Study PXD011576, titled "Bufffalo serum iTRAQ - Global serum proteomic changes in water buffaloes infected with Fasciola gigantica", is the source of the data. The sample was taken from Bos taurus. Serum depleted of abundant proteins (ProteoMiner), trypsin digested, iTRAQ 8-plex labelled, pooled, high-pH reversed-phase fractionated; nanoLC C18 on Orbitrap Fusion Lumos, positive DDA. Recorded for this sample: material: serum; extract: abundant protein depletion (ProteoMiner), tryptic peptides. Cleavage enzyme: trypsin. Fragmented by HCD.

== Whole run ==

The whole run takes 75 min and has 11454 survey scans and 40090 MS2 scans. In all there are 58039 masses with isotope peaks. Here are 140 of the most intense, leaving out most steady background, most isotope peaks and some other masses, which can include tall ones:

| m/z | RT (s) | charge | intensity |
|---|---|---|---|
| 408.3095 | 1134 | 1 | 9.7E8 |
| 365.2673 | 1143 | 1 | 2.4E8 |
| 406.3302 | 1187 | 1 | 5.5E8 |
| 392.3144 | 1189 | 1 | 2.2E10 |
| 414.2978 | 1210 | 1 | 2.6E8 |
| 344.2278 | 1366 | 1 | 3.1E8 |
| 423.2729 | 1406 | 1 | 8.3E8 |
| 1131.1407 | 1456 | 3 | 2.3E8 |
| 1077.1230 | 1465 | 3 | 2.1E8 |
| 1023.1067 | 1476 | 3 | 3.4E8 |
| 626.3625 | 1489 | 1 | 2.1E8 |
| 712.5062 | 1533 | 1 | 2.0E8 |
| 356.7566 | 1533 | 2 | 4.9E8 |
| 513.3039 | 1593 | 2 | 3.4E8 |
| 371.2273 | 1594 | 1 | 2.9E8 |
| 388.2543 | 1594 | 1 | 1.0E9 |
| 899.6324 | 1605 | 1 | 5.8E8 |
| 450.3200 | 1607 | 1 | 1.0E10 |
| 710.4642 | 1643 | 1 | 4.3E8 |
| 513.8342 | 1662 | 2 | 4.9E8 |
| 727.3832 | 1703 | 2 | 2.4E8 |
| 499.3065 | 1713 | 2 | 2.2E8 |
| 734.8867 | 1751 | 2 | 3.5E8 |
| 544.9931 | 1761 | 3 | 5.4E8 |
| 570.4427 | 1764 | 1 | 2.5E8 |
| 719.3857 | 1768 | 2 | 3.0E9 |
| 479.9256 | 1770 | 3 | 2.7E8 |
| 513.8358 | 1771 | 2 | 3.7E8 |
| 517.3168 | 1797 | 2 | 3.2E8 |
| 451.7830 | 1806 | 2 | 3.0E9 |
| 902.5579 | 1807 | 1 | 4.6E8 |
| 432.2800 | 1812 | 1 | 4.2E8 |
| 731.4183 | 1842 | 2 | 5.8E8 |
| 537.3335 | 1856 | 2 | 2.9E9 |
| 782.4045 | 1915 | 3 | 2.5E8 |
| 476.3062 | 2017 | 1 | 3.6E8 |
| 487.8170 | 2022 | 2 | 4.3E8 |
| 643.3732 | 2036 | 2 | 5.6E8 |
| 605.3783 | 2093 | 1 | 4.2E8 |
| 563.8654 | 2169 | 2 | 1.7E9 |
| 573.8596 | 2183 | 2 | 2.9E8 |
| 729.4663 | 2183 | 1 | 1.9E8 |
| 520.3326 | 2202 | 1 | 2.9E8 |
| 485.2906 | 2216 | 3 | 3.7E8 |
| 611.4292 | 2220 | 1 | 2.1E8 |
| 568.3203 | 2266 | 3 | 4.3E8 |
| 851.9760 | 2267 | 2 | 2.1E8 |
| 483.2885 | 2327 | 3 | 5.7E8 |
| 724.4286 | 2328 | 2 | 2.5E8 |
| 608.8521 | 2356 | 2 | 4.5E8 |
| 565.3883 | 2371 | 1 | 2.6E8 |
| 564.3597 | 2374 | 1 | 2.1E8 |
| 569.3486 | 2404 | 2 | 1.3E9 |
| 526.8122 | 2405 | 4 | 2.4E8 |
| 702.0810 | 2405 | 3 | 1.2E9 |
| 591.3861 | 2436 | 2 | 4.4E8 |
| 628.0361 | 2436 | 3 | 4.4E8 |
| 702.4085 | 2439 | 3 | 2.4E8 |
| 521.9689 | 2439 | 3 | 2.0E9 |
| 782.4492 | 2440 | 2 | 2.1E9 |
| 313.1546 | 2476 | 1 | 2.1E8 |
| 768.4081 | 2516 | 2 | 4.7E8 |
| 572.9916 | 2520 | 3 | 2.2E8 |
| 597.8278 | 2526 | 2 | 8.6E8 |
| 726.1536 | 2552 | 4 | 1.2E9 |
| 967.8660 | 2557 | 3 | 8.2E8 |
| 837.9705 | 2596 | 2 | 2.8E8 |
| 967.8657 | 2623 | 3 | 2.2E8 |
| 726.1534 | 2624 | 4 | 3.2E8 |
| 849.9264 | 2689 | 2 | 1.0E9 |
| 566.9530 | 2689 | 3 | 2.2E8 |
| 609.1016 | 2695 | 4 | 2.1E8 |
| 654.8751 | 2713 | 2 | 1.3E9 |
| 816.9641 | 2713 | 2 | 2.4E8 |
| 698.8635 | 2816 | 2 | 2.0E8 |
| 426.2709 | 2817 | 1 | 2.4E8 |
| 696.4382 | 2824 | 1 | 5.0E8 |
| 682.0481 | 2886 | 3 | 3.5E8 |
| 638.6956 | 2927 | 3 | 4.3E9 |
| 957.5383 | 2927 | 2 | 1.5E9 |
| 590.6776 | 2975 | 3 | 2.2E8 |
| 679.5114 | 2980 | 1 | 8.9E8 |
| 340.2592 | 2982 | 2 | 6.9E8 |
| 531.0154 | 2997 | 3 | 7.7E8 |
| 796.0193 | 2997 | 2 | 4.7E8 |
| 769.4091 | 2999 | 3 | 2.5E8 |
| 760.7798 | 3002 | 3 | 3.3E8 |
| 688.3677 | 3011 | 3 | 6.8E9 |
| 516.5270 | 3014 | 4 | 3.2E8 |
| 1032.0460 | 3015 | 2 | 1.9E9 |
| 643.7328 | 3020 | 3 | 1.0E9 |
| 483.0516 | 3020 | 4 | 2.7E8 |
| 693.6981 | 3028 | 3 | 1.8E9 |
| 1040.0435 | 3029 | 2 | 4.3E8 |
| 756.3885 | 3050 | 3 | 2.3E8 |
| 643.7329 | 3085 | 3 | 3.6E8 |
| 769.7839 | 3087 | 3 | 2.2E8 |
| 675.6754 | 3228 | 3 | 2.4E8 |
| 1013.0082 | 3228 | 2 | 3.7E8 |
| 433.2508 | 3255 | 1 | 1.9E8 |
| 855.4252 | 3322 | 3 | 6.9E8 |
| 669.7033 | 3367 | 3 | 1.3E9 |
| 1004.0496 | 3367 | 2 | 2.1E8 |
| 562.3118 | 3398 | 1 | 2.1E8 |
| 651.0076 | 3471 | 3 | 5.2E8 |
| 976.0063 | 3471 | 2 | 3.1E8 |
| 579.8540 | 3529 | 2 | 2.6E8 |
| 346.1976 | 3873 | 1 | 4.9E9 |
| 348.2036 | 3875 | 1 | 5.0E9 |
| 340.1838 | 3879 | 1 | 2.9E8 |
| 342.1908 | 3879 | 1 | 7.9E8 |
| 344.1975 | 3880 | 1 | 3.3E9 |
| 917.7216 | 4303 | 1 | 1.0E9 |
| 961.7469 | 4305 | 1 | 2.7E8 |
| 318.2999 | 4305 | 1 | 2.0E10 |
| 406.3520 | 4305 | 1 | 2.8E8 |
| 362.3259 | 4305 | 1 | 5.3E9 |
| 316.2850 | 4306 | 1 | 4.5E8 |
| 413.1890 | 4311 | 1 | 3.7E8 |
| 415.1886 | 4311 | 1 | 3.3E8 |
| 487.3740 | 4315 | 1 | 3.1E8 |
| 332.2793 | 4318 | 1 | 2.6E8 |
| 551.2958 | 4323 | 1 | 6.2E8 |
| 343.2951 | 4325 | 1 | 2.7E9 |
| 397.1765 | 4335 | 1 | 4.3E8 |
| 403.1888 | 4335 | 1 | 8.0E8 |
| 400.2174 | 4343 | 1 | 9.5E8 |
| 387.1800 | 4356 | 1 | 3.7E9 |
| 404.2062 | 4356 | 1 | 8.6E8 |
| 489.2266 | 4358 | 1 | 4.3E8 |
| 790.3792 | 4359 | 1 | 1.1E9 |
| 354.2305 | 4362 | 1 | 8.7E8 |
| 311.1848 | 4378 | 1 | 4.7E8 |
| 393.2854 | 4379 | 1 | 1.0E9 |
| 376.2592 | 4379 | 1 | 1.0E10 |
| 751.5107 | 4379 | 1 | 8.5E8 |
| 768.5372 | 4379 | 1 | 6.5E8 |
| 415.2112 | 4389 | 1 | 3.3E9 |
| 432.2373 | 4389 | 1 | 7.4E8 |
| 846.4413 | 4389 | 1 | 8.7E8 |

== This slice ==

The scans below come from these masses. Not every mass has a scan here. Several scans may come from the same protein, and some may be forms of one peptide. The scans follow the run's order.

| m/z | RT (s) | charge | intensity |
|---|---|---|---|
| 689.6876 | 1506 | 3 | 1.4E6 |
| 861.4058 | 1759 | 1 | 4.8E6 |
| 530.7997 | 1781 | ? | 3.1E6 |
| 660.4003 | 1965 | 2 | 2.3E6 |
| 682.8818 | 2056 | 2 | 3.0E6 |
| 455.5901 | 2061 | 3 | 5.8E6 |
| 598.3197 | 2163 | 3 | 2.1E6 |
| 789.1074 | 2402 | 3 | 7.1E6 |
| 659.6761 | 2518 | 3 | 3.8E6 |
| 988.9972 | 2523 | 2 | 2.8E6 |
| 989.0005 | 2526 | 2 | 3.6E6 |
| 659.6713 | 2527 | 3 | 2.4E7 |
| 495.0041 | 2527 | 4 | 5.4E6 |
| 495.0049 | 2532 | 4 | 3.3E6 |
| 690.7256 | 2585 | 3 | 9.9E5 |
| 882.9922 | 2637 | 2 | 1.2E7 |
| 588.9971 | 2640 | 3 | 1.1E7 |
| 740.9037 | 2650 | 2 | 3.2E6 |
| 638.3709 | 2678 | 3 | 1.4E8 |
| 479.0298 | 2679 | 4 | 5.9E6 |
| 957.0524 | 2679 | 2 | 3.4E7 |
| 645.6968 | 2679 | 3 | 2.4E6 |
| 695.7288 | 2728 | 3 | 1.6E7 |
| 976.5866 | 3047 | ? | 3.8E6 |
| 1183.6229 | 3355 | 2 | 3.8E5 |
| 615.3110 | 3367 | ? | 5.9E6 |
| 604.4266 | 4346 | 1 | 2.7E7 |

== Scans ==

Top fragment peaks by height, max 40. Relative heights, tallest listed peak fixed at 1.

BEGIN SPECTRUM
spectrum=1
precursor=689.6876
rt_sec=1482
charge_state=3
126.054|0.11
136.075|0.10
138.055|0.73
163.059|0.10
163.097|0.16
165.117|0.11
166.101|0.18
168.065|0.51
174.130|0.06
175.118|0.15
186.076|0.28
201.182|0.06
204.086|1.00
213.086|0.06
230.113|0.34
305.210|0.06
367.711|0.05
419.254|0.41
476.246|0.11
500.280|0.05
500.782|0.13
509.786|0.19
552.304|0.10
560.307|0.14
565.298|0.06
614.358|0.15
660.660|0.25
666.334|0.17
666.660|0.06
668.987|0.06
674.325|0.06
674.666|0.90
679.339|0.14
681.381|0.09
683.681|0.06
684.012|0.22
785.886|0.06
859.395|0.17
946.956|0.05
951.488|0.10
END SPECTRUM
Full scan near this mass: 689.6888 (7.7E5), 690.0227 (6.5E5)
Peak assignments: no ion series assigned
Putative peptide: unidentified

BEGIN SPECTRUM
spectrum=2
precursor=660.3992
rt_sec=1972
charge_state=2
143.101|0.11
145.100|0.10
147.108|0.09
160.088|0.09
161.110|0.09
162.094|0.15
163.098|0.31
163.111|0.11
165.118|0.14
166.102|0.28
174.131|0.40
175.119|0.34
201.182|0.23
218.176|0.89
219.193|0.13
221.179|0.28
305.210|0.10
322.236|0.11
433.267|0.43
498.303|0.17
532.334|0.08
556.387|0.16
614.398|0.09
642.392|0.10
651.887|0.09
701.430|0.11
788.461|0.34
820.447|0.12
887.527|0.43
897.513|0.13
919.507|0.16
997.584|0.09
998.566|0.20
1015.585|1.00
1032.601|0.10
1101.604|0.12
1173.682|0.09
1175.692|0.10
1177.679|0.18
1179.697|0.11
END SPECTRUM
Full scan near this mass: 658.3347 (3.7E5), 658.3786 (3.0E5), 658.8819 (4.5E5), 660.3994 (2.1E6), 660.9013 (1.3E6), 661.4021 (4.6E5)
Peak assignments: y1 (175.12), cleaved tag (305.21), b1 (433.27), b2 (532.33), y6 (614.40), precursor-NH3^2 (651.89), y7 (701.43), y8 (788.46), b6 (820.45), y9 (887.53), b7 (919.51), b8-NH3 (1015.59), b8 (1032.60)
Putative peptide: [+304.2054]-QVSSGGVLLR
Confidence: high, 99%
From: C1QC protein (C1QC, Q1RMH5, Bos taurus)

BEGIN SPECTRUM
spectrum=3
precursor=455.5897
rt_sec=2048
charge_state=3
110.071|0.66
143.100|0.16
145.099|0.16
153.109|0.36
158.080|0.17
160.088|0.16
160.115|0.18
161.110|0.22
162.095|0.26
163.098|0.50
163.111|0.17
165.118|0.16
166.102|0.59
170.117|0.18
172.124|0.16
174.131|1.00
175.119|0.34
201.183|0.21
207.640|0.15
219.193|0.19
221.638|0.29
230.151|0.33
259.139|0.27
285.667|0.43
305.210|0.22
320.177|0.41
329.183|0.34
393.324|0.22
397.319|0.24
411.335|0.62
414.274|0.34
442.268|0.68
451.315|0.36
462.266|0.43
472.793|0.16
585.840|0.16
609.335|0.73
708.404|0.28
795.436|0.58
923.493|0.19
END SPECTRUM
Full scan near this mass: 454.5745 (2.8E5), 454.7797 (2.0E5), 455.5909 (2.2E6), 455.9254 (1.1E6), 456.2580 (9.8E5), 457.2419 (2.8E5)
Peak assignments: imm. H (110.07), y1 (175.12), b1^2 (221.64), y2-NH3 (259.14), b2^2 (285.67), cleaved tag (305.21), b3-H2O^2 (320.18), b3^2 (329.18), a1 (414.27), b1 (442.27), y4 (462.27), y5 (609.34), y6 (708.40), y7 (795.44), y8 (923.49)
Putative peptide: [+304.2054]-HQSVFSVTR
Confidence: high, 99%
From: C1QC protein (C1QC, Q1RMH5, Bos taurus)

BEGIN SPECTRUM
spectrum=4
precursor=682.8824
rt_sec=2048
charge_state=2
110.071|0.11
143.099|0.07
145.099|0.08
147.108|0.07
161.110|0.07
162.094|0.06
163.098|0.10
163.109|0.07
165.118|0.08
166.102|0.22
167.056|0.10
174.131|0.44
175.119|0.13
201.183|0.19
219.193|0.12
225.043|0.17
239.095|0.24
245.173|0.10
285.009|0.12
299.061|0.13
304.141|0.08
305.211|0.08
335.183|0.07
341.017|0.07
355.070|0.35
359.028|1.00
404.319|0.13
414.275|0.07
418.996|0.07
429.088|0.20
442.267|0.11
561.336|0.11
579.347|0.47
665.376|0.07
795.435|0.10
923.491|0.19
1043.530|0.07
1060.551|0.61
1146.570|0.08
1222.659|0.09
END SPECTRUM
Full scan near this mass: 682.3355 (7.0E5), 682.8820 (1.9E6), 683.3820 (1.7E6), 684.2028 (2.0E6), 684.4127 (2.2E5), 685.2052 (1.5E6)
Same neutral mass as scan 3, in a different charge state and at about the same time. Recurring here: scan 3's b1, y1, y7 and y8.
Peak assignments: imm. H (110.07), y1 (175.12), cleaved tag (305.21), a1 (414.28), b1 (442.27), y7 (795.44), y8 (923.49)
Putative peptide: [+304.2054]-HQSVFSVTR
Confidence: fairly high, 90%
From: C1QC protein (C1QC, Q1RMH5, Bos taurus)

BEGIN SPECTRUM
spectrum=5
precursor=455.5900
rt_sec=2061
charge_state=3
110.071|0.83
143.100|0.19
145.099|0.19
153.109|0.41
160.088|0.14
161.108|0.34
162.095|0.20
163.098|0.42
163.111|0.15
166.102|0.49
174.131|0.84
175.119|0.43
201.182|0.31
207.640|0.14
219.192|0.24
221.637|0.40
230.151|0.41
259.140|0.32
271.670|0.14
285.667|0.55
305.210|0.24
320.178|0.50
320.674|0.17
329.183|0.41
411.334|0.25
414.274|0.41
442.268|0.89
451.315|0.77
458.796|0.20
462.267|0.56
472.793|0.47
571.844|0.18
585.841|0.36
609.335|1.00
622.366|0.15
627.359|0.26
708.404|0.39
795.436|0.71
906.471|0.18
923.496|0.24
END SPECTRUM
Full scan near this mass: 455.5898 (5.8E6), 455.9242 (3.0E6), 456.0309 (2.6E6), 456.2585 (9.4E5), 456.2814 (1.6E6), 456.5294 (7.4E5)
Same precursor as scan 3 and at about the same time. Shared peaks include scan 3's b2^2, b3^2, y1, y4, y5, y6, y7 and y8.
Peak assignments: imm. H (110.07), y1 (175.12), b1^2 (221.64), y2-NH3 (259.14), b2^2 (285.67), cleaved tag (305.21), b3-H2O^2 (320.18), b3-NH3^2 (320.67), b3^2 (329.18), a1 (414.27), b1 (442.27), y4 (462.27), y5 (609.34), y6 (708.40), y7 (795.44), y8-NH3 (906.47), y8 (923.50)
Putative peptide: [+304.2054]-HQSVFSVTR
Confidence: high, 99%
From: C1QC protein (C1QC, Q1RMH5, Bos taurus)

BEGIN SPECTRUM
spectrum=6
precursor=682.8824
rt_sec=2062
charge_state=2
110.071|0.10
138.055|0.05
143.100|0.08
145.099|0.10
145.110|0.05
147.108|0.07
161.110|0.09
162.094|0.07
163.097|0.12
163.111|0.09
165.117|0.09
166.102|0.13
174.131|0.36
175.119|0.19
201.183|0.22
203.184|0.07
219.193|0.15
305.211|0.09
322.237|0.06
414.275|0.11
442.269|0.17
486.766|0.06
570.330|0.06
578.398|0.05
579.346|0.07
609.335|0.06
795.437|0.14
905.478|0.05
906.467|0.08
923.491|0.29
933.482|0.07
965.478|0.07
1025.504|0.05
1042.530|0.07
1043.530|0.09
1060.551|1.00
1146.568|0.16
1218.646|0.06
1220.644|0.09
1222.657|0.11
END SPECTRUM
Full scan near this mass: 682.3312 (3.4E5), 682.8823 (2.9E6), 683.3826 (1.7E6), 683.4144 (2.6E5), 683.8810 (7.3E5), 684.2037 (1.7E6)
The same precursor as scan 4 and at about the same time. Shared peaks include that scan's b1, y1, y7 and y8.
Peak assignments: imm. H (110.07), y1 (175.12), cleaved tag (305.21), a1 (414.28), b1 (442.27), b6-H2O^2 (486.77), b2 (570.33), y5 (609.34), y7 (795.44), y8-H2O (905.48), y8-NH3 (906.47), y8 (923.49)
Putative peptide: [+304.2054]-HQSVFSVTR
Confidence: high, 99%
From: C1QC protein (C1QC, Q1RMH5, Bos taurus)

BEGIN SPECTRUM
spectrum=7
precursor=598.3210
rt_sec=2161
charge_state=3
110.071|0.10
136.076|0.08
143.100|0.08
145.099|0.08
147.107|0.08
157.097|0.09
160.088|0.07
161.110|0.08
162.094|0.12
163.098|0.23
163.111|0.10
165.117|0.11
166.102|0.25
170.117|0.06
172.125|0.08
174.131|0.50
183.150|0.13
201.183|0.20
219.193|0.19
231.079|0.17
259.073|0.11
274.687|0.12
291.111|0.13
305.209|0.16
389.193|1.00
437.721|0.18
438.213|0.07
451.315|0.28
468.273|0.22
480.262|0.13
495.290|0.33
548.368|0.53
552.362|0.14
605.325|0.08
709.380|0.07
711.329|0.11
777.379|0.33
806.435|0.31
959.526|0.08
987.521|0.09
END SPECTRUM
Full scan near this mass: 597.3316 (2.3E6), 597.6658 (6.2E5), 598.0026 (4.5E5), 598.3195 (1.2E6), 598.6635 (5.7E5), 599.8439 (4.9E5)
Peak assignments: imm. H (110.07), imm. Y (136.08), internal PC[+58.0055]-CO (231.08), internal PC[+58.0055] (259.07), y2^2 (274.69), cleaved tag (305.21), b4^2 (389.19), b5^2 (437.72), y1 (451.32), b1 (468.27), y2 (548.37), b2 (605.33), y3 (709.38), b4 (777.38), y4 (806.44), a6 (959.53), b6 (987.52)
Putative peptide: [+304.2054]-YHGDPIPC[+58.0055]PK[+304.2054]
Confidence: fairly high, 90%
From: Complement C1s subcomponent (C1S, Q0VCX1, Bos taurus)

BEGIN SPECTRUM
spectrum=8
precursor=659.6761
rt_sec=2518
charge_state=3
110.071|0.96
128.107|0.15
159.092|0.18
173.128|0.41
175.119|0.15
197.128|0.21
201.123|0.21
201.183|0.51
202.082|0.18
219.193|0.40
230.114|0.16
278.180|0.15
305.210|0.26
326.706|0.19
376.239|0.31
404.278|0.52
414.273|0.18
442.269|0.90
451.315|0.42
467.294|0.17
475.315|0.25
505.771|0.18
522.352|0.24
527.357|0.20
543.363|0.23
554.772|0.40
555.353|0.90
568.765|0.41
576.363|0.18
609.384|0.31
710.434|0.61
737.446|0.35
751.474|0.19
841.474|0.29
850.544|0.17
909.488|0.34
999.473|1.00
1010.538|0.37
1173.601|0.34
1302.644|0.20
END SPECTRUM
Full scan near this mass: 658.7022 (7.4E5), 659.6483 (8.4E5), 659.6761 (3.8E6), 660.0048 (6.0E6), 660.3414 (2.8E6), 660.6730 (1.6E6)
Peak assignments: imm. H (110.07), cleaved tag (305.21), b1 (404.28), y1 (451.32), b2 (475.32), y2 (522.35), b7^2 (568.77), b3 (576.36), y3 (609.38), y4 (710.43), y5 (841.47), b6 (999.47)
Putative peptide: [+304.2054]-VATFC[+58.0055]DHMTSAK[+304.2054]
Confidence: fairly high, 90%
From: C1QC protein (C1QC, Q1RMH5, Bos taurus)

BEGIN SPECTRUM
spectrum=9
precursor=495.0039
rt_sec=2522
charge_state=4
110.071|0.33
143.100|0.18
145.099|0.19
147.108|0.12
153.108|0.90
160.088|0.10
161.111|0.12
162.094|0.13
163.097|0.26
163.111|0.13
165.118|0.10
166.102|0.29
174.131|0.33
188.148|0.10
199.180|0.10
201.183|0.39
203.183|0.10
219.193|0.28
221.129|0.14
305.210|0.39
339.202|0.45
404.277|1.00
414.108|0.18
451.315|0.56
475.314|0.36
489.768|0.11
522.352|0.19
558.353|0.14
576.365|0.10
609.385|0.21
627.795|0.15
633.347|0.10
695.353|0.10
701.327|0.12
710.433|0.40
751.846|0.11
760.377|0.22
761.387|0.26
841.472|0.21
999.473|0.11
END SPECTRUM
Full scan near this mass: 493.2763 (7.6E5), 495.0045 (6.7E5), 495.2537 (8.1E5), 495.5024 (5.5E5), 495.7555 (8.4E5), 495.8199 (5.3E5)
The same neutral mass as scan 8, in a different charge state and at about the same time. Shared peaks include that scan's b2, b3, b6, y1, y2, y3, y4 and y5.
Peak assignments: imm. H (110.07), cleaved tag (305.21), b1 (404.28), internal C[+58.0055]DH (414.11), y1 (451.32), b2 (475.31), y6^2 (489.77), y2 (522.35), b3-H2O (558.35), b3 (576.37), y3 (609.39), y8^2 (627.80), y9^2 (701.33), y4 (710.43), y10^2 (751.85), y5 (841.47), b6 (999.47)
Putative peptide: [+304.2054]-VATFC[+58.0055]DHMTSAK[+304.2054]
Confidence: fairly high, 90%
From: C1QC protein (C1QC, Q1RMH5, Bos taurus)

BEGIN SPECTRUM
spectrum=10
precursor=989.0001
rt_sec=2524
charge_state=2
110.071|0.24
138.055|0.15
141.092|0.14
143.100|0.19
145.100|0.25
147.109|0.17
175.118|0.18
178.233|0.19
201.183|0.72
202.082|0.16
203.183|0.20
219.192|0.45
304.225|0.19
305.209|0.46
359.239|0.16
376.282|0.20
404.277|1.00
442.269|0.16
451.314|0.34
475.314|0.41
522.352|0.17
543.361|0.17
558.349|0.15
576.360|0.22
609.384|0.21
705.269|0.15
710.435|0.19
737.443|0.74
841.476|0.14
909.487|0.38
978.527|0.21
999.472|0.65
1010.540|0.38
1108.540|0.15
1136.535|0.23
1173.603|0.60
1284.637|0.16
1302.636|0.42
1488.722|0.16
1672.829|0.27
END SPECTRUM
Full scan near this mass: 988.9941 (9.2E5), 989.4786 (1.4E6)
Same neutral mass as scan 9, in a different charge state and at about the same time. Shared peaks include scan 9's b2, b3, b6, y1, y2, y3, y4 and y5.
Peak assignments: imm. H (110.07), cleaved tag (305.21), a1 (376.28), b1 (404.28), y1 (451.31), b2 (475.31), y2 (522.35), b3-H2O (558.35), b3 (576.36), y3 (609.38), y4 (710.44), y5 (841.48), y6 (978.53), b6 (999.47), a7 (1108.54), b7 (1136.54)
Putative peptide: [+304.2054]-VATFC[+58.0055]DHMTSAK[+304.2054]
Confidence: fairly high, 90%
From: C1QC protein (C1QC, Q1RMH5, Bos taurus)

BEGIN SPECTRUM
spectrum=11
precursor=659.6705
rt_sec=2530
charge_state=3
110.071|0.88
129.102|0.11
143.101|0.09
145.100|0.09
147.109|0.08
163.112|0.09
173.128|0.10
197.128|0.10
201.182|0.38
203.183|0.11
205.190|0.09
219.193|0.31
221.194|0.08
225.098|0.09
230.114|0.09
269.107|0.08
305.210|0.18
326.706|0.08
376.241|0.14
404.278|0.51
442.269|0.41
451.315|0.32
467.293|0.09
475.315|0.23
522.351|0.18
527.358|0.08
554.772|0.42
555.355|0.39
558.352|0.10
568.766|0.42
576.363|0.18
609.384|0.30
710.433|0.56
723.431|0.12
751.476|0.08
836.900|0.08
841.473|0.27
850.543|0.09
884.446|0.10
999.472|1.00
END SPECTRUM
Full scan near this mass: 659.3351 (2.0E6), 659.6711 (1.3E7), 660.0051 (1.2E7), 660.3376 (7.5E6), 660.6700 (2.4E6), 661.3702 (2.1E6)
Same neutral mass as scan 9, at another charge and at about the same time. Recurring here: that scan's b2, b3, b6, y1, y2, y3, y4 and y5.
Peak assignments: imm. H (110.07), internal HM (269.11), cleaved tag (305.21), b1 (404.28), y1 (451.32), b2 (475.32), y2 (522.35), b3-H2O (558.35), b7^2 (568.77), b3 (576.36), y3 (609.38), y4 (710.43), b4 (723.43), y5 (841.47), b5 (884.45), b6 (999.47)
Putative peptide: [+304.2054]-VATFC[+58.0055]DHMTSAK[+304.2054]
Confidence: fairly high, 90%
From: C1QC protein (C1QC, Q1RMH5, Bos taurus)

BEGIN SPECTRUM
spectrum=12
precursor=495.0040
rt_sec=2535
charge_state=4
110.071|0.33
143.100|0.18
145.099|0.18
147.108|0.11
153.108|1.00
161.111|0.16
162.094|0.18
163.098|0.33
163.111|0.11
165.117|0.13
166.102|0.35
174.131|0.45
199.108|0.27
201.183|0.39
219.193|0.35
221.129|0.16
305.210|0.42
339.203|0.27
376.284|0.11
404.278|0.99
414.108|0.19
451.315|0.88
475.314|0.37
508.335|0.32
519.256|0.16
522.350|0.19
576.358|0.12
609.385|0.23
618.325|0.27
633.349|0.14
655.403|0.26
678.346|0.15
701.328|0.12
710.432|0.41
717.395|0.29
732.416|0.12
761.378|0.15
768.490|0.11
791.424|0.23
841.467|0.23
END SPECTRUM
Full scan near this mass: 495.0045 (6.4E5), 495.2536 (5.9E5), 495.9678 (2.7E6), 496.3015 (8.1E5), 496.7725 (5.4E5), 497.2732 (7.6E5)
Same precursor as scan 9 and at about the same time. The peaks in common include scan 9's b2, b3, y1, y2, y3, y4, y5 and y9^2.
Peak assignments: imm. H (110.07), cleaved tag (305.21), a1 (376.28), b1 (404.28), internal C[+58.0055]DH (414.11), y1 (451.32), b2 (475.31), y2 (522.35), b3 (576.36), y3 (609.39), y9^2 (701.33), y4 (710.43), y5 (841.47)
Putative peptide: [+304.2054]-VATFC[+58.0055]DHMTSAK[+304.2054]
Confidence: fairly high, 90%
From: C1QC protein (C1QC, Q1RMH5, Bos taurus)

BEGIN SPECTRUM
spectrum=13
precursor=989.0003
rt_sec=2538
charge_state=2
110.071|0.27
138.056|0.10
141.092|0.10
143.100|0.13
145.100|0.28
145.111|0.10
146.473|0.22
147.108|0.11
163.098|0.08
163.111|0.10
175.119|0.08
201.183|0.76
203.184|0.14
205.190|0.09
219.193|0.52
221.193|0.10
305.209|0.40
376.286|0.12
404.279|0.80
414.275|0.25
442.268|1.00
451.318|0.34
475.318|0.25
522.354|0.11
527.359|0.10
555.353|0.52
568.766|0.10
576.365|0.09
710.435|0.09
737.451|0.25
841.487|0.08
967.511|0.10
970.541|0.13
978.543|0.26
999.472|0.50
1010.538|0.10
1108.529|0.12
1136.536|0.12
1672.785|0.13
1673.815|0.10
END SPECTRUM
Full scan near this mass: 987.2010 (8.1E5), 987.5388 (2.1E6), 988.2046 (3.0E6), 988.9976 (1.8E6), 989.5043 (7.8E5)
Same precursor as scan 10 and at about the same time. The peaks in common include scan 10's b2, b3, b6, b7, y1, y2, y4 and y6.
Peak assignments: imm. H (110.07), cleaved tag (305.21), a1 (376.29), b1 (404.28), y1 (451.32), b2 (475.32), y2 (522.35), b7^2 (568.77), b3 (576.37), y4 (710.44), y6 (978.54), b6 (999.47), b7 (1136.54)
Putative peptide: [+304.2054]-VATFC[+58.0055]DHMTSAK[+304.2054]
Confidence: fairly high, 90%
From: C1QC protein (C1QC, Q1RMH5, Bos taurus)

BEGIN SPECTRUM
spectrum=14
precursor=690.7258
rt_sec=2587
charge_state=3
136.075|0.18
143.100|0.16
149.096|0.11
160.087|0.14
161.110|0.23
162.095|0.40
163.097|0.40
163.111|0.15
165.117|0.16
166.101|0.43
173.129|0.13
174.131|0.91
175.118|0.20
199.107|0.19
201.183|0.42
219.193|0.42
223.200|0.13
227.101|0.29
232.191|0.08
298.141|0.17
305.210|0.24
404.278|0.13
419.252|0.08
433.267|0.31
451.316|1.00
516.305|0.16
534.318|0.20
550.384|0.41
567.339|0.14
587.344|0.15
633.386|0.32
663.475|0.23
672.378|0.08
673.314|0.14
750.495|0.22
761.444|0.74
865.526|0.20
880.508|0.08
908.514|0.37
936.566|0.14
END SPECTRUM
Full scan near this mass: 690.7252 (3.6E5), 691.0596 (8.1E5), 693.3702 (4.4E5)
Peak assignments: internal PE-CO (199.11), internal PE (227.10), internal PEA (298.14), cleaved tag (305.21), b1 (433.27), y1 (451.32), b2-H2O (516.31), b2 (534.32), y2 (550.38), b3 (633.39), y3 (663.48), y4 (750.50), b4 (761.44), y5 (865.53), b5 (908.51), y6 (936.57)
Putative peptide: [+304.2054]-QTVQFPEAN[+0.9840]SLVK[+304.2054]
Confidence: high, 99%
From: C1QC protein (C1QC, Q1RMH5, Bos taurus)

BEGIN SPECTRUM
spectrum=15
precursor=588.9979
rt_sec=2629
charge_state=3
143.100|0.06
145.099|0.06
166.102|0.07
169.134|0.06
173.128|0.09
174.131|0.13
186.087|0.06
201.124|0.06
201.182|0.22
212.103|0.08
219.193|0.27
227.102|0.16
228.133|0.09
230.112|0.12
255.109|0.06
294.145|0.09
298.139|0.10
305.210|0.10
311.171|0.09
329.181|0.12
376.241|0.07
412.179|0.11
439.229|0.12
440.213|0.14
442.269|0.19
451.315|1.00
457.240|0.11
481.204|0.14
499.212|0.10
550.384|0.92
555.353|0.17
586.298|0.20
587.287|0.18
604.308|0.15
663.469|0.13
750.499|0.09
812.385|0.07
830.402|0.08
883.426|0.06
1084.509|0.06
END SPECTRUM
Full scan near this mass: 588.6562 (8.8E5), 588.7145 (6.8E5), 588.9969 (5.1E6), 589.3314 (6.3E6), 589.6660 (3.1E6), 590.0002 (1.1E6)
Against scan 14, the neutral mass is about 305.18 Da lighter. The peaks in common include scan 14's y1, y2, y3 and y4.
Peak assignments: internal TV-CO (173.13), internal AN (186.09), internal TV (201.12), b2-H2O (212.10), internal PE (227.10), internal VQ (228.13), b2 (230.11), internal PEA (298.14), cleaved tag (305.21), b3-H2O (311.17), b3 (329.18), internal PEAN (412.18), b4-H2O (439.23), b4-NH3 (440.21), y1 (451.32), b4 (457.24), internal PEANS (499.21), y2 (550.38), b5-H2O (586.30), b5-NH3 (587.29), b5 (604.31), y3 (663.47), y4 (750.50), b7-H2O (812.39), b7 (830.40), b8-H2O (883.43), b10-H2O (1084.51)
Putative peptide: QTVQFPEANSLVK[+304.2054]
Confidence: high, 99%
From: C1QC protein (C1QC, Q1RMH5, Bos taurus)

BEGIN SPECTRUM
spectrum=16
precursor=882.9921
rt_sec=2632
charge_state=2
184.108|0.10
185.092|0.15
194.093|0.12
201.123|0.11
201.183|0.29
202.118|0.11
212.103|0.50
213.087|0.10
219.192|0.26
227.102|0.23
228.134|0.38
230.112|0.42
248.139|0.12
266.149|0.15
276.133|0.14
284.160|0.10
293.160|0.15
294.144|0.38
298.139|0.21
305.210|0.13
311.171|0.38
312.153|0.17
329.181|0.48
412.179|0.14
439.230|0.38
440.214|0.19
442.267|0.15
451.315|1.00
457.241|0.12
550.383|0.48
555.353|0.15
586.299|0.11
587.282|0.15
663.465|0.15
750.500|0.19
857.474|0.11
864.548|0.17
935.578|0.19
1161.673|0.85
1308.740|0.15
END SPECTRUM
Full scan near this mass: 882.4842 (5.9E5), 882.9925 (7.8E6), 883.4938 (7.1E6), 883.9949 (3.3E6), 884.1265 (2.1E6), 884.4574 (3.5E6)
Same neutral mass as scan 15, in a different charge state and at about the same time. Recurring here: that scan's b2, b3, b4, y1, y2, y3 and y4.
Peak assignments: internal TV (201.12), a2 (202.12), b2-H2O (212.10), b2-NH3 (213.09), internal PE (227.10), internal VQ (228.13), b2 (230.11), internal QF-CO (248.14), internal QF (276.13), internal PEA (298.14), cleaved tag (305.21), b3-H2O (311.17), b3-NH3 (312.15), b3 (329.18), internal PEAN (412.18), b4-H2O (439.23), b4-NH3 (440.21), y1 (451.32), b4 (457.24), y2 (550.38), b5-H2O (586.30), b5-NH3 (587.28), y3 (663.47), y4 (750.50), y5 (864.55), y6 (935.58), y8 (1161.67), y9 (1308.74)
Putative peptide: QTVQFPEANSLVK[+304.2054]
Confidence: high, 99%
From: C1QC protein (C1QC, Q1RMH5, Bos taurus)

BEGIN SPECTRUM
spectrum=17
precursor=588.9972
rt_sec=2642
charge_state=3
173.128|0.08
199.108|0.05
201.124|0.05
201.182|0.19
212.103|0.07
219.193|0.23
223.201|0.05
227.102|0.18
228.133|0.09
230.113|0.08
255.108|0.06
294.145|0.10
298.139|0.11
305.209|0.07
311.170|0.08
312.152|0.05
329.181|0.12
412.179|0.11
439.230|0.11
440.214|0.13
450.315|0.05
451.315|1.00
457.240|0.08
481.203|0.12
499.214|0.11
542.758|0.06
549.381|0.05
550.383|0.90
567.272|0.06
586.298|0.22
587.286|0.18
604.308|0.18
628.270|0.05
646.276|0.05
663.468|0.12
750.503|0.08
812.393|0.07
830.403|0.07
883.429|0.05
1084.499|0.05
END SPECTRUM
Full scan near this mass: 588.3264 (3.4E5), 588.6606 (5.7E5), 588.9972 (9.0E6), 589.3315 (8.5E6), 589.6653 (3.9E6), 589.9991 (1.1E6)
The same neutral mass as scan 16, in a different charge state and at about the same time. Recurring here: scan 16's b2, b3, b4, y1, y2, y3 and y4.
Peak assignments: internal TV-CO (173.13), internal PE-CO (199.11), internal TV (201.12), b2-H2O (212.10), internal PE (227.10), internal VQ (228.13), b2 (230.11), internal PEA (298.14), cleaved tag (305.21), b3-H2O (311.17), b3-NH3 (312.15), b3 (329.18), internal PEAN (412.18), b4-H2O (439.23), b4-NH3 (440.21), y1 (451.32), b4 (457.24), internal PEANS (499.21), y2 (550.38), b5-H2O (586.30), b5-NH3 (587.29), b5 (604.31), y3 (663.47), y4 (750.50), b7-H2O (812.39), b7 (830.40), b8-H2O (883.43), b10-H2O (1084.50)
Putative peptide: QTVQFPEANSLVK[+304.2054]
Confidence: high, 99%
From: C1QC protein (C1QC, Q1RMH5, Bos taurus)

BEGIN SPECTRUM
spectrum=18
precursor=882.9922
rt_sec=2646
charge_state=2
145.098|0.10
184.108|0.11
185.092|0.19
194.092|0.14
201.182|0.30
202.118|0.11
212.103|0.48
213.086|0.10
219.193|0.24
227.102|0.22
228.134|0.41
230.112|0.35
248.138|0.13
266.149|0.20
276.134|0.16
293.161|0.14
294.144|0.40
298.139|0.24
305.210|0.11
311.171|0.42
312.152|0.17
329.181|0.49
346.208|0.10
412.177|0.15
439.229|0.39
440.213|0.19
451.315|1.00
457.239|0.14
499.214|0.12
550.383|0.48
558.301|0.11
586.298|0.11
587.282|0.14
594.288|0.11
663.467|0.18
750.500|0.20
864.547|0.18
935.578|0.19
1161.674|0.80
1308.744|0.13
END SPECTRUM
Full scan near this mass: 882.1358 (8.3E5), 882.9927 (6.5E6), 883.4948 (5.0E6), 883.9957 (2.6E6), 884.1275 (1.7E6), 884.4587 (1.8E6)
Same neutral mass as scan 17, in a different charge state and at about the same time. Shared peaks include that scan's b2, b3, b4, y1, y2, y3 and y4.
Peak assignments: a2 (202.12), b2-H2O (212.10), b2-NH3 (213.09), internal PE (227.10), internal VQ (228.13), b2 (230.11), internal QF-CO (248.14), internal QF (276.13), internal PEA (298.14), cleaved tag (305.21), b3-H2O (311.17), b3-NH3 (312.15), b3 (329.18), b4-H2O (439.23), b4-NH3 (440.21), y1 (451.32), b4 (457.24), internal PEANS (499.21), y2 (550.38), b5-H2O (586.30), b5-NH3 (587.28), y3 (663.47), y4 (750.50), y5 (864.55), y6 (935.58), y8 (1161.67), y9 (1308.74)
Putative peptide: QTVQFPEANSLVK[+304.2054]
Confidence: high, 99%
From: C1QC protein (C1QC, Q1RMH5, Bos taurus)

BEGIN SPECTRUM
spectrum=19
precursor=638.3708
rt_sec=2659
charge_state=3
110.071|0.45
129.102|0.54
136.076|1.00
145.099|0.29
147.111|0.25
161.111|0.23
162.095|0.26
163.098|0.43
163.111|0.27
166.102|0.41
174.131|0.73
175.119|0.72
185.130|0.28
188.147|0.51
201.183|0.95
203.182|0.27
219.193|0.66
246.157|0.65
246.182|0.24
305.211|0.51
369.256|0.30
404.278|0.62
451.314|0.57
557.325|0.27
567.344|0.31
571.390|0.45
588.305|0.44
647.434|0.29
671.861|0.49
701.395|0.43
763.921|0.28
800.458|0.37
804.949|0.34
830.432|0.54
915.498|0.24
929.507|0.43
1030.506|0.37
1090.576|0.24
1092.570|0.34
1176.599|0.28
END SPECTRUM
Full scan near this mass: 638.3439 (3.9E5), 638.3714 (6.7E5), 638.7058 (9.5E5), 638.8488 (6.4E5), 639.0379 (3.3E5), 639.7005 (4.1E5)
Peak assignments: y1 (175.12), cleaved tag (305.21), b1^2 (369.26), b4^2 (557.33), y5 (571.39), b6^2 (671.86), b8^2 (763.92), y7 (800.46), y8 (915.50), y10 (1176.60)
Putative peptide: [+304.2054]-K[+304.2054]NFDNDIALVR
Confidence: high, 99%
From: Complement C1s subcomponent (C1S, Q0VCX1, Bos taurus)

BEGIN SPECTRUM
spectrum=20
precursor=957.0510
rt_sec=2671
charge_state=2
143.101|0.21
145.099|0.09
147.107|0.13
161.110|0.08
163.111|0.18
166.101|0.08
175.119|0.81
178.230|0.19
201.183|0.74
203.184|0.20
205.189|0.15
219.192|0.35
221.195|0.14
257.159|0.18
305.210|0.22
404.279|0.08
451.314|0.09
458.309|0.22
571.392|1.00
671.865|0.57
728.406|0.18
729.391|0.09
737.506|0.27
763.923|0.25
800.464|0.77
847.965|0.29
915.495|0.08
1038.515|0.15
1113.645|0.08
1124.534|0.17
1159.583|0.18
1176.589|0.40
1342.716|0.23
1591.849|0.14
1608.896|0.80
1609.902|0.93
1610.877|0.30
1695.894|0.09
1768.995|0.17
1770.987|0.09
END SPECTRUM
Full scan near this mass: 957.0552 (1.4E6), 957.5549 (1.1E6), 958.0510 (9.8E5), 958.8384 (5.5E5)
The same neutral mass as scan 19, in a different charge state and at about the same time. Shared peaks include that scan's b6^2, b8^2, y1, y5, y7, y8 and y10.
Peak assignments: y1 (175.12), y2-NH3 (257.16), cleaved tag (305.21), y4 (458.31), y5 (571.39), b6^2 (671.87), b7^2 (728.41), b1 (737.51), b8^2 (763.92), y7 (800.46), y8 (915.50), b4 (1113.65), y10-NH3 (1159.58), y10 (1176.59), b6 (1342.72)
Putative peptide: [+304.2054]-K[+304.2054]NFDNDIALVR
Confidence: high, 99%
From: Complement C1s subcomponent (C1S, Q0VCX1, Bos taurus)

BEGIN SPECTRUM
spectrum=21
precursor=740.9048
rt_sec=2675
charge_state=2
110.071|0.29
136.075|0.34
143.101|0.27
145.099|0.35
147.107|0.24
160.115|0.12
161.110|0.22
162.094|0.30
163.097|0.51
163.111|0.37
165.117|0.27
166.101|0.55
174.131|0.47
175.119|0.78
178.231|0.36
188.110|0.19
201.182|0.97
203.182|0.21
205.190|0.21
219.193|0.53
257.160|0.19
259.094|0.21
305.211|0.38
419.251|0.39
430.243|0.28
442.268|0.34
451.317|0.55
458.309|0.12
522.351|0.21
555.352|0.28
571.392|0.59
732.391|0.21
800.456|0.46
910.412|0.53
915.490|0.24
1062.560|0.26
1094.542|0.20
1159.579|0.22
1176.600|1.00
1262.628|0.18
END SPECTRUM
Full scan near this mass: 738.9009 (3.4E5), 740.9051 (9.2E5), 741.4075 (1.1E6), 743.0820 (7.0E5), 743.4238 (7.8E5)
Compared with scan 20, the neutral mass is about 432.29 Da lighter. Recurring here: that scan's y1, y4, y5, y7 and y8. Shifted by that mass: that scan's b6 to 910.41 (b5 here).
Peak assignments: y1 (175.12), y2-NH3 (257.16), cleaved tag (305.21), b1 (419.25), y4 (458.31), y5 (571.39), precursor-NH3^2 (732.39), y7 (800.46), b5 (910.41), y8 (915.49), y9 (1062.56), b7 (1094.54)
Putative peptide: [+304.2054]-NFDNDIALVR
Confidence: high, 99%
From: Complement C1s subcomponent (C1S, Q0VCX1, Bos taurus)

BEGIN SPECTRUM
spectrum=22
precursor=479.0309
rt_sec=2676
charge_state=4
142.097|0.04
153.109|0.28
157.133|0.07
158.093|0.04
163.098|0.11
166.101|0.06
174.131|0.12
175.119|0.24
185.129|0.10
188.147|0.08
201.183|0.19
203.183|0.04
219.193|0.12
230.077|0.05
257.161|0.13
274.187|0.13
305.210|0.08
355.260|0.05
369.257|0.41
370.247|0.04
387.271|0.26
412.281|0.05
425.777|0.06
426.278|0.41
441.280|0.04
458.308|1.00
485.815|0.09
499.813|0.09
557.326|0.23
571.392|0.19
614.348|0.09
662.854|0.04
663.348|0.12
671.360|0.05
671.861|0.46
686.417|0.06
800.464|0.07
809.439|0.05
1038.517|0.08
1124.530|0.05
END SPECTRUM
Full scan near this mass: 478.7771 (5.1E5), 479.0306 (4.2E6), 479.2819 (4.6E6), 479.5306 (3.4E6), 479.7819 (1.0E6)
The same neutral mass as scan 19, at another charge and at about the same time. Shared peaks include scan 19's b1^2, b4^2, b6^2, y1, y5 and y7.
Peak assignments: internal IA-CO (157.13), y1-NH3 (158.09), y1 (175.12), internal IA (185.13), internal DN (230.08), y2-NH3 (257.16), y2 (274.19), cleaved tag (305.21), b1^2 (369.26), y3-NH3 (370.25), y3 (387.27), b2^2 (426.28), y4-NH3 (441.28), y4 (458.31), b3^2 (499.81), b4^2 (557.33), y5 (571.39), b5^2 (614.35), b6-H2O^2 (662.85), b6-NH3^2 (663.35), b6^2 (671.86), y6 (686.42), y7 (800.46)
Putative peptide: [+304.2054]-K[+304.2054]NFDNDIALVR
Confidence: high, 99%
From: Complement C1s subcomponent (C1S, Q0VCX1, Bos taurus)

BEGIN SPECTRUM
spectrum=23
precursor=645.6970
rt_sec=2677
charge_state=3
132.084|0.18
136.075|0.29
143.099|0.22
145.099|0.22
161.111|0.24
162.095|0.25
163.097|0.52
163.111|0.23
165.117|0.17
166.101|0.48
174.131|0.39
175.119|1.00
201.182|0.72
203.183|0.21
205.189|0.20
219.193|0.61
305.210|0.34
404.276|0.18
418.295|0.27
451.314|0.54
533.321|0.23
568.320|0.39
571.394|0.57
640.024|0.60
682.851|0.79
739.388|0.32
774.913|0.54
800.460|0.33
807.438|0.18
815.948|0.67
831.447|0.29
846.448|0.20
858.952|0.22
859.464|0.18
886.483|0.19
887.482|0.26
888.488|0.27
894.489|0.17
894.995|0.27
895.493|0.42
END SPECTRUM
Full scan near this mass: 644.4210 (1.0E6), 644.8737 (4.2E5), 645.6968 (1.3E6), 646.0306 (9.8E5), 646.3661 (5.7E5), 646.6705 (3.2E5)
Compared with scan 22, this peptide measures about 21.97 Da heavier. The peaks in common include that scan's y1, y5 and y7. Moved by the same mass, divided by the ion's charge: scan 22's b4^2 to 568.32, b6^2 to 682.85.
Peak assignments: y1 (175.12), cleaved tag (305.21), b4^2 (568.32), y5 (571.39), precursor-NH3^3 (640.02), b6^2 (682.85), b7^2 (739.39), b8^2 (774.91), y7 (800.46), b9^2 (831.45)
Putative peptide: [+304.2054]-K[+304.2054]NFDNDIALVR with a sodium ion in place of a proton (+21.982 Da); the site is not settled
Confidence: fairly high, 90%
From: Complement C1s subcomponent (C1S, Q0VCX1, Bos taurus)

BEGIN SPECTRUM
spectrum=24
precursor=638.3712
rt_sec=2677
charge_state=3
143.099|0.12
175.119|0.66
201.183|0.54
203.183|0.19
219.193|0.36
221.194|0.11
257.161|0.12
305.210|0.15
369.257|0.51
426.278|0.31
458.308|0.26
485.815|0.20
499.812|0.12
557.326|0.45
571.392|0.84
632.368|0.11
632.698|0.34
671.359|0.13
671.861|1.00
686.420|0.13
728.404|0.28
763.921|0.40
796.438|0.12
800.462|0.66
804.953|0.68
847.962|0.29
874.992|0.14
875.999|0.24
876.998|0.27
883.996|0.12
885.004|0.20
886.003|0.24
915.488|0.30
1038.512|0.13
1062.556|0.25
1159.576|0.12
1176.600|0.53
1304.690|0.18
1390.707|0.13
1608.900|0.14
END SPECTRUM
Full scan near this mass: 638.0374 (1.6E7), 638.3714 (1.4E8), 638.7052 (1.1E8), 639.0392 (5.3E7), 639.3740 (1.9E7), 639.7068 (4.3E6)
Same precursor as scan 19 and at about the same time. Shared peaks include scan 19's b4^2, b6^2, b8^2, y1, y5, y7, y8 and y10.
Peak assignments: y1 (175.12), y2-NH3 (257.16), cleaved tag (305.21), b1^2 (369.26), b2^2 (426.28), y4 (458.31), b3^2 (499.81), b4^2 (557.33), y5 (571.39), precursor-H2O^3 (632.37), precursor-NH3^3 (632.70), b6^2 (671.86), y6 (686.42), b7^2 (728.40), b8^2 (763.92), y7 (800.46), y8 (915.49), y9 (1062.56), y10-NH3 (1159.58), y10 (1176.60)
Putative peptide: [+304.2054]-K[+304.2054]NFDNDIALVR
Confidence: high, 99%
From: Complement C1s subcomponent (C1S, Q0VCX1, Bos taurus)

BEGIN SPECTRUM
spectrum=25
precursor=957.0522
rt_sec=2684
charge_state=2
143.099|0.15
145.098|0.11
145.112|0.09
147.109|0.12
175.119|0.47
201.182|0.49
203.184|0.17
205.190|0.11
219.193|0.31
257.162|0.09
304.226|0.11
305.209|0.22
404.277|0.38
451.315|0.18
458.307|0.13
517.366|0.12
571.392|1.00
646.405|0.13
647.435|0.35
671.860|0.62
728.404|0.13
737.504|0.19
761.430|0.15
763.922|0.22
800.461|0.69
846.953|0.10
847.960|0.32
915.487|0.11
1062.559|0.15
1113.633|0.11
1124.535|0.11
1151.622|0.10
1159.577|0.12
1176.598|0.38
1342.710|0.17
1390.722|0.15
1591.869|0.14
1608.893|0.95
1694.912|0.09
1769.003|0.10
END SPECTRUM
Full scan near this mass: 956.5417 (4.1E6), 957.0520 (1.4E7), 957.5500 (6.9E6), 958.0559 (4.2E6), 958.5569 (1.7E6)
Same neutral mass as scan 19, in a different charge state and at about the same time. Shared peaks include scan 19's b6^2, b8^2, y1, y5, y7, y8 and y10.
Peak assignments: y1 (175.12), y2-NH3 (257.16), cleaved tag (305.21), y4 (458.31), y5 (571.39), b6^2 (671.86), b7^2 (728.40), b1 (737.50), b8^2 (763.92), y7 (800.46), y8 (915.49), y9 (1062.56), y10-NH3 (1159.58), y10 (1176.60), b6 (1342.71)
Putative peptide: [+304.2054]-K[+304.2054]NFDNDIALVR
Confidence: high, 99%
From: Complement C1s subcomponent (C1S, Q0VCX1, Bos taurus)

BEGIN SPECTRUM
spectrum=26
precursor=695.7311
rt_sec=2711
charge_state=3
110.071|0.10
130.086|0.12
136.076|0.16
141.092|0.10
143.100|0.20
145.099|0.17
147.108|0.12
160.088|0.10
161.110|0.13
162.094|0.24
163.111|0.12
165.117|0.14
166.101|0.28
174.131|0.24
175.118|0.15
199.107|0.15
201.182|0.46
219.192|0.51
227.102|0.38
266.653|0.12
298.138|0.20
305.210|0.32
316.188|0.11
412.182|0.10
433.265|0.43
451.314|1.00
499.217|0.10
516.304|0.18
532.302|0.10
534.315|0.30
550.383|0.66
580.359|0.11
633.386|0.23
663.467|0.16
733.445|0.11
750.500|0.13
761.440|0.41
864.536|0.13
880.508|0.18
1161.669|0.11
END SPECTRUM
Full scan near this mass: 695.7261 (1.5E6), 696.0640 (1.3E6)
Relative to scan 15, this peptide measures about 320.20 Da heavier. The peaks in common include scan 15's y1, y2, y3 and y4.
Peak assignments: cleaved tag (305.21), b1 (433.27), y1 (451.31), b2-H2O (516.30), b2 (534.32), y2 (550.38), b3 (633.39), y3 (663.47), a4 (733.45), y4 (750.50), b4 (761.44), y5 (864.54)
Putative peptide: [+304.2054]-QTVQFP[+15.9949]EANSLVK[+304.2054]
Confidence: low, 55%
From: C1QC protein (C1QC, Q1RMH5, Bos taurus), if the peptide is right

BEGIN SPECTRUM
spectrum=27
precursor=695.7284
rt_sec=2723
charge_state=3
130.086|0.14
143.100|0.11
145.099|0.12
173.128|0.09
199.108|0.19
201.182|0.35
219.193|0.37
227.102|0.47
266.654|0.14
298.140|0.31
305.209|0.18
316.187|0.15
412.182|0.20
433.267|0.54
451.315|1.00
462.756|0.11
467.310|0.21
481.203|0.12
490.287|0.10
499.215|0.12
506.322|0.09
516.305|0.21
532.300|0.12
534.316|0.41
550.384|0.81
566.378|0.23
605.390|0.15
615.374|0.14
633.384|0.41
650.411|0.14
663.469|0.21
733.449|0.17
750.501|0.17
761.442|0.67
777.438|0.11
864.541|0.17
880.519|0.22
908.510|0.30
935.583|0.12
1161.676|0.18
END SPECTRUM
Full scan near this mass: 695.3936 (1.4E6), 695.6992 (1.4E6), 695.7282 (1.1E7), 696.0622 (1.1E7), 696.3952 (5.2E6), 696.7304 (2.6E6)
Compared with scan 15, the neutral mass is about 320.19 Da heavier. The peaks in common include that scan's y1, y2, y3 and y4.
Peak assignments: cleaved tag (305.21), b1 (433.27), y1 (451.32), a2 (506.32), b2-H2O (516.31), b2 (534.32), y2 (550.38), a3 (605.39), b3-H2O (615.37), b3 (633.38), y3 (663.47), a4 (733.45), y4 (750.50), b4 (761.44), y5 (864.54), a5 (880.52), b5 (908.51), y6 (935.58)
Putative peptide: [+304.2054]-QTVQFP[+15.9949]EANSLVK[+304.2054]
Confidence: medium, 70%
From: C1QC protein (C1QC, Q1RMH5, Bos taurus), if the peptide is right

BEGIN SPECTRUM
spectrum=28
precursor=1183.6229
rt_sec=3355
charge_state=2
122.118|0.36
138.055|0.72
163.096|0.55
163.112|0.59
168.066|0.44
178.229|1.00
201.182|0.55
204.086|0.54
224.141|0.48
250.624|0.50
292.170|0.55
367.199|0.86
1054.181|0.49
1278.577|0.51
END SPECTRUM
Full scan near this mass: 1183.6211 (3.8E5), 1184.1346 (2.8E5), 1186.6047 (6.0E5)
Peak assignments: no ion series assigned
Putative peptide: no confident match

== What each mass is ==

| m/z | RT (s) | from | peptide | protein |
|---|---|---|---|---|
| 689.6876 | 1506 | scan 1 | unlabelled | - |
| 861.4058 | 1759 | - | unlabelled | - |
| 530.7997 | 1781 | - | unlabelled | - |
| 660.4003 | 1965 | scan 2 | [+304.2054]-QVSSGGVLLR | C1QC |
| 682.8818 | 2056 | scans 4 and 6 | [+304.2054]-HQSVFSVTR | C1QC |
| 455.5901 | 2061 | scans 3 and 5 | [+304.2054]-HQSVFSVTR | C1QC |
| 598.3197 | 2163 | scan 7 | [+304.2054]-YHGDPIPC[+58.0055]PK[+304.2054] | C1S |
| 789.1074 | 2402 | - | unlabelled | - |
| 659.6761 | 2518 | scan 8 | [+304.2054]-VATFC[+58.0055]DHMTSAK[+304.2054] | C1QC |
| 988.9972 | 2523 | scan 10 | [+304.2054]-VATFC[+58.0055]DHMTSAK[+304.2054] | C1QC |
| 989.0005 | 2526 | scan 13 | [+304.2054]-VATFC[+58.0055]DHMTSAK[+304.2054] | C1QC |
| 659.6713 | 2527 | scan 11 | [+304.2054]-VATFC[+58.0055]DHMTSAK[+304.2054] | C1QC |
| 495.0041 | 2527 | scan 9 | [+304.2054]-VATFC[+58.0055]DHMTSAK[+304.2054] | C1QC |
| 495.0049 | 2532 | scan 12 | [+304.2054]-VATFC[+58.0055]DHMTSAK[+304.2054] | C1QC |
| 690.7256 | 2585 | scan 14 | [+304.2054]-QTVQFPEAN[+0.9840]SLVK[+304.2054] | C1QC |
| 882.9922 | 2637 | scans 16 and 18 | QTVQFPEANSLVK[+304.2054] | C1QC |
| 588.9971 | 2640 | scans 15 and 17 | QTVQFPEANSLVK[+304.2054] | C1QC |
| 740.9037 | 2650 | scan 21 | [+304.2054]-NFDNDIALVR | C1S |
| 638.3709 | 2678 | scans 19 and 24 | [+304.2054]-K[+304.2054]NFDNDIALVR | C1S |
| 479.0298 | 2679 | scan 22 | [+304.2054]-K[+304.2054]NFDNDIALVR | C1S |
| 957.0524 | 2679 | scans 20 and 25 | [+304.2054]-K[+304.2054]NFDNDIALVR | C1S |
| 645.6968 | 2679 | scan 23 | [+304.2054]-K[+304.2054]NFDNDIALVR plus a sodium ion in place of a proton (+21.982 Da), site not determined | C1S |
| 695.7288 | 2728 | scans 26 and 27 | [+304.2054]-QTVQFP[+15.9949]EANSLVK[+304.2054] (uncertain) | C1QC, if the peptide is right |
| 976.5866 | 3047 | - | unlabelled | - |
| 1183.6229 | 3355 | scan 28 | unlabelled | - |
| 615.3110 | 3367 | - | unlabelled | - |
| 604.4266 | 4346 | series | probably an ethoxylated polymer, in a series with steps of C2H4O | - |

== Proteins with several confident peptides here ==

- Scans 2, 3, 4, 5, 6, 8, 9, 10, 11, 12, 13, 14, 15, 16, 17 and 18: 4 peptides of C1QC protein (C1QC, Q1RMH5, Bos taurus). These scans cover residues 147-168 and 218-239 of its 274 residues. Scans 26 and 27 may belong here too.
- Scans 7, 19, 20, 21, 22, 23, 24 and 25: 3 peptides of Complement C1s subcomponent (C1S, Q0VCX1, Bos taurus). These scans cover residues 287-296 and 524-534 of its 689 residues.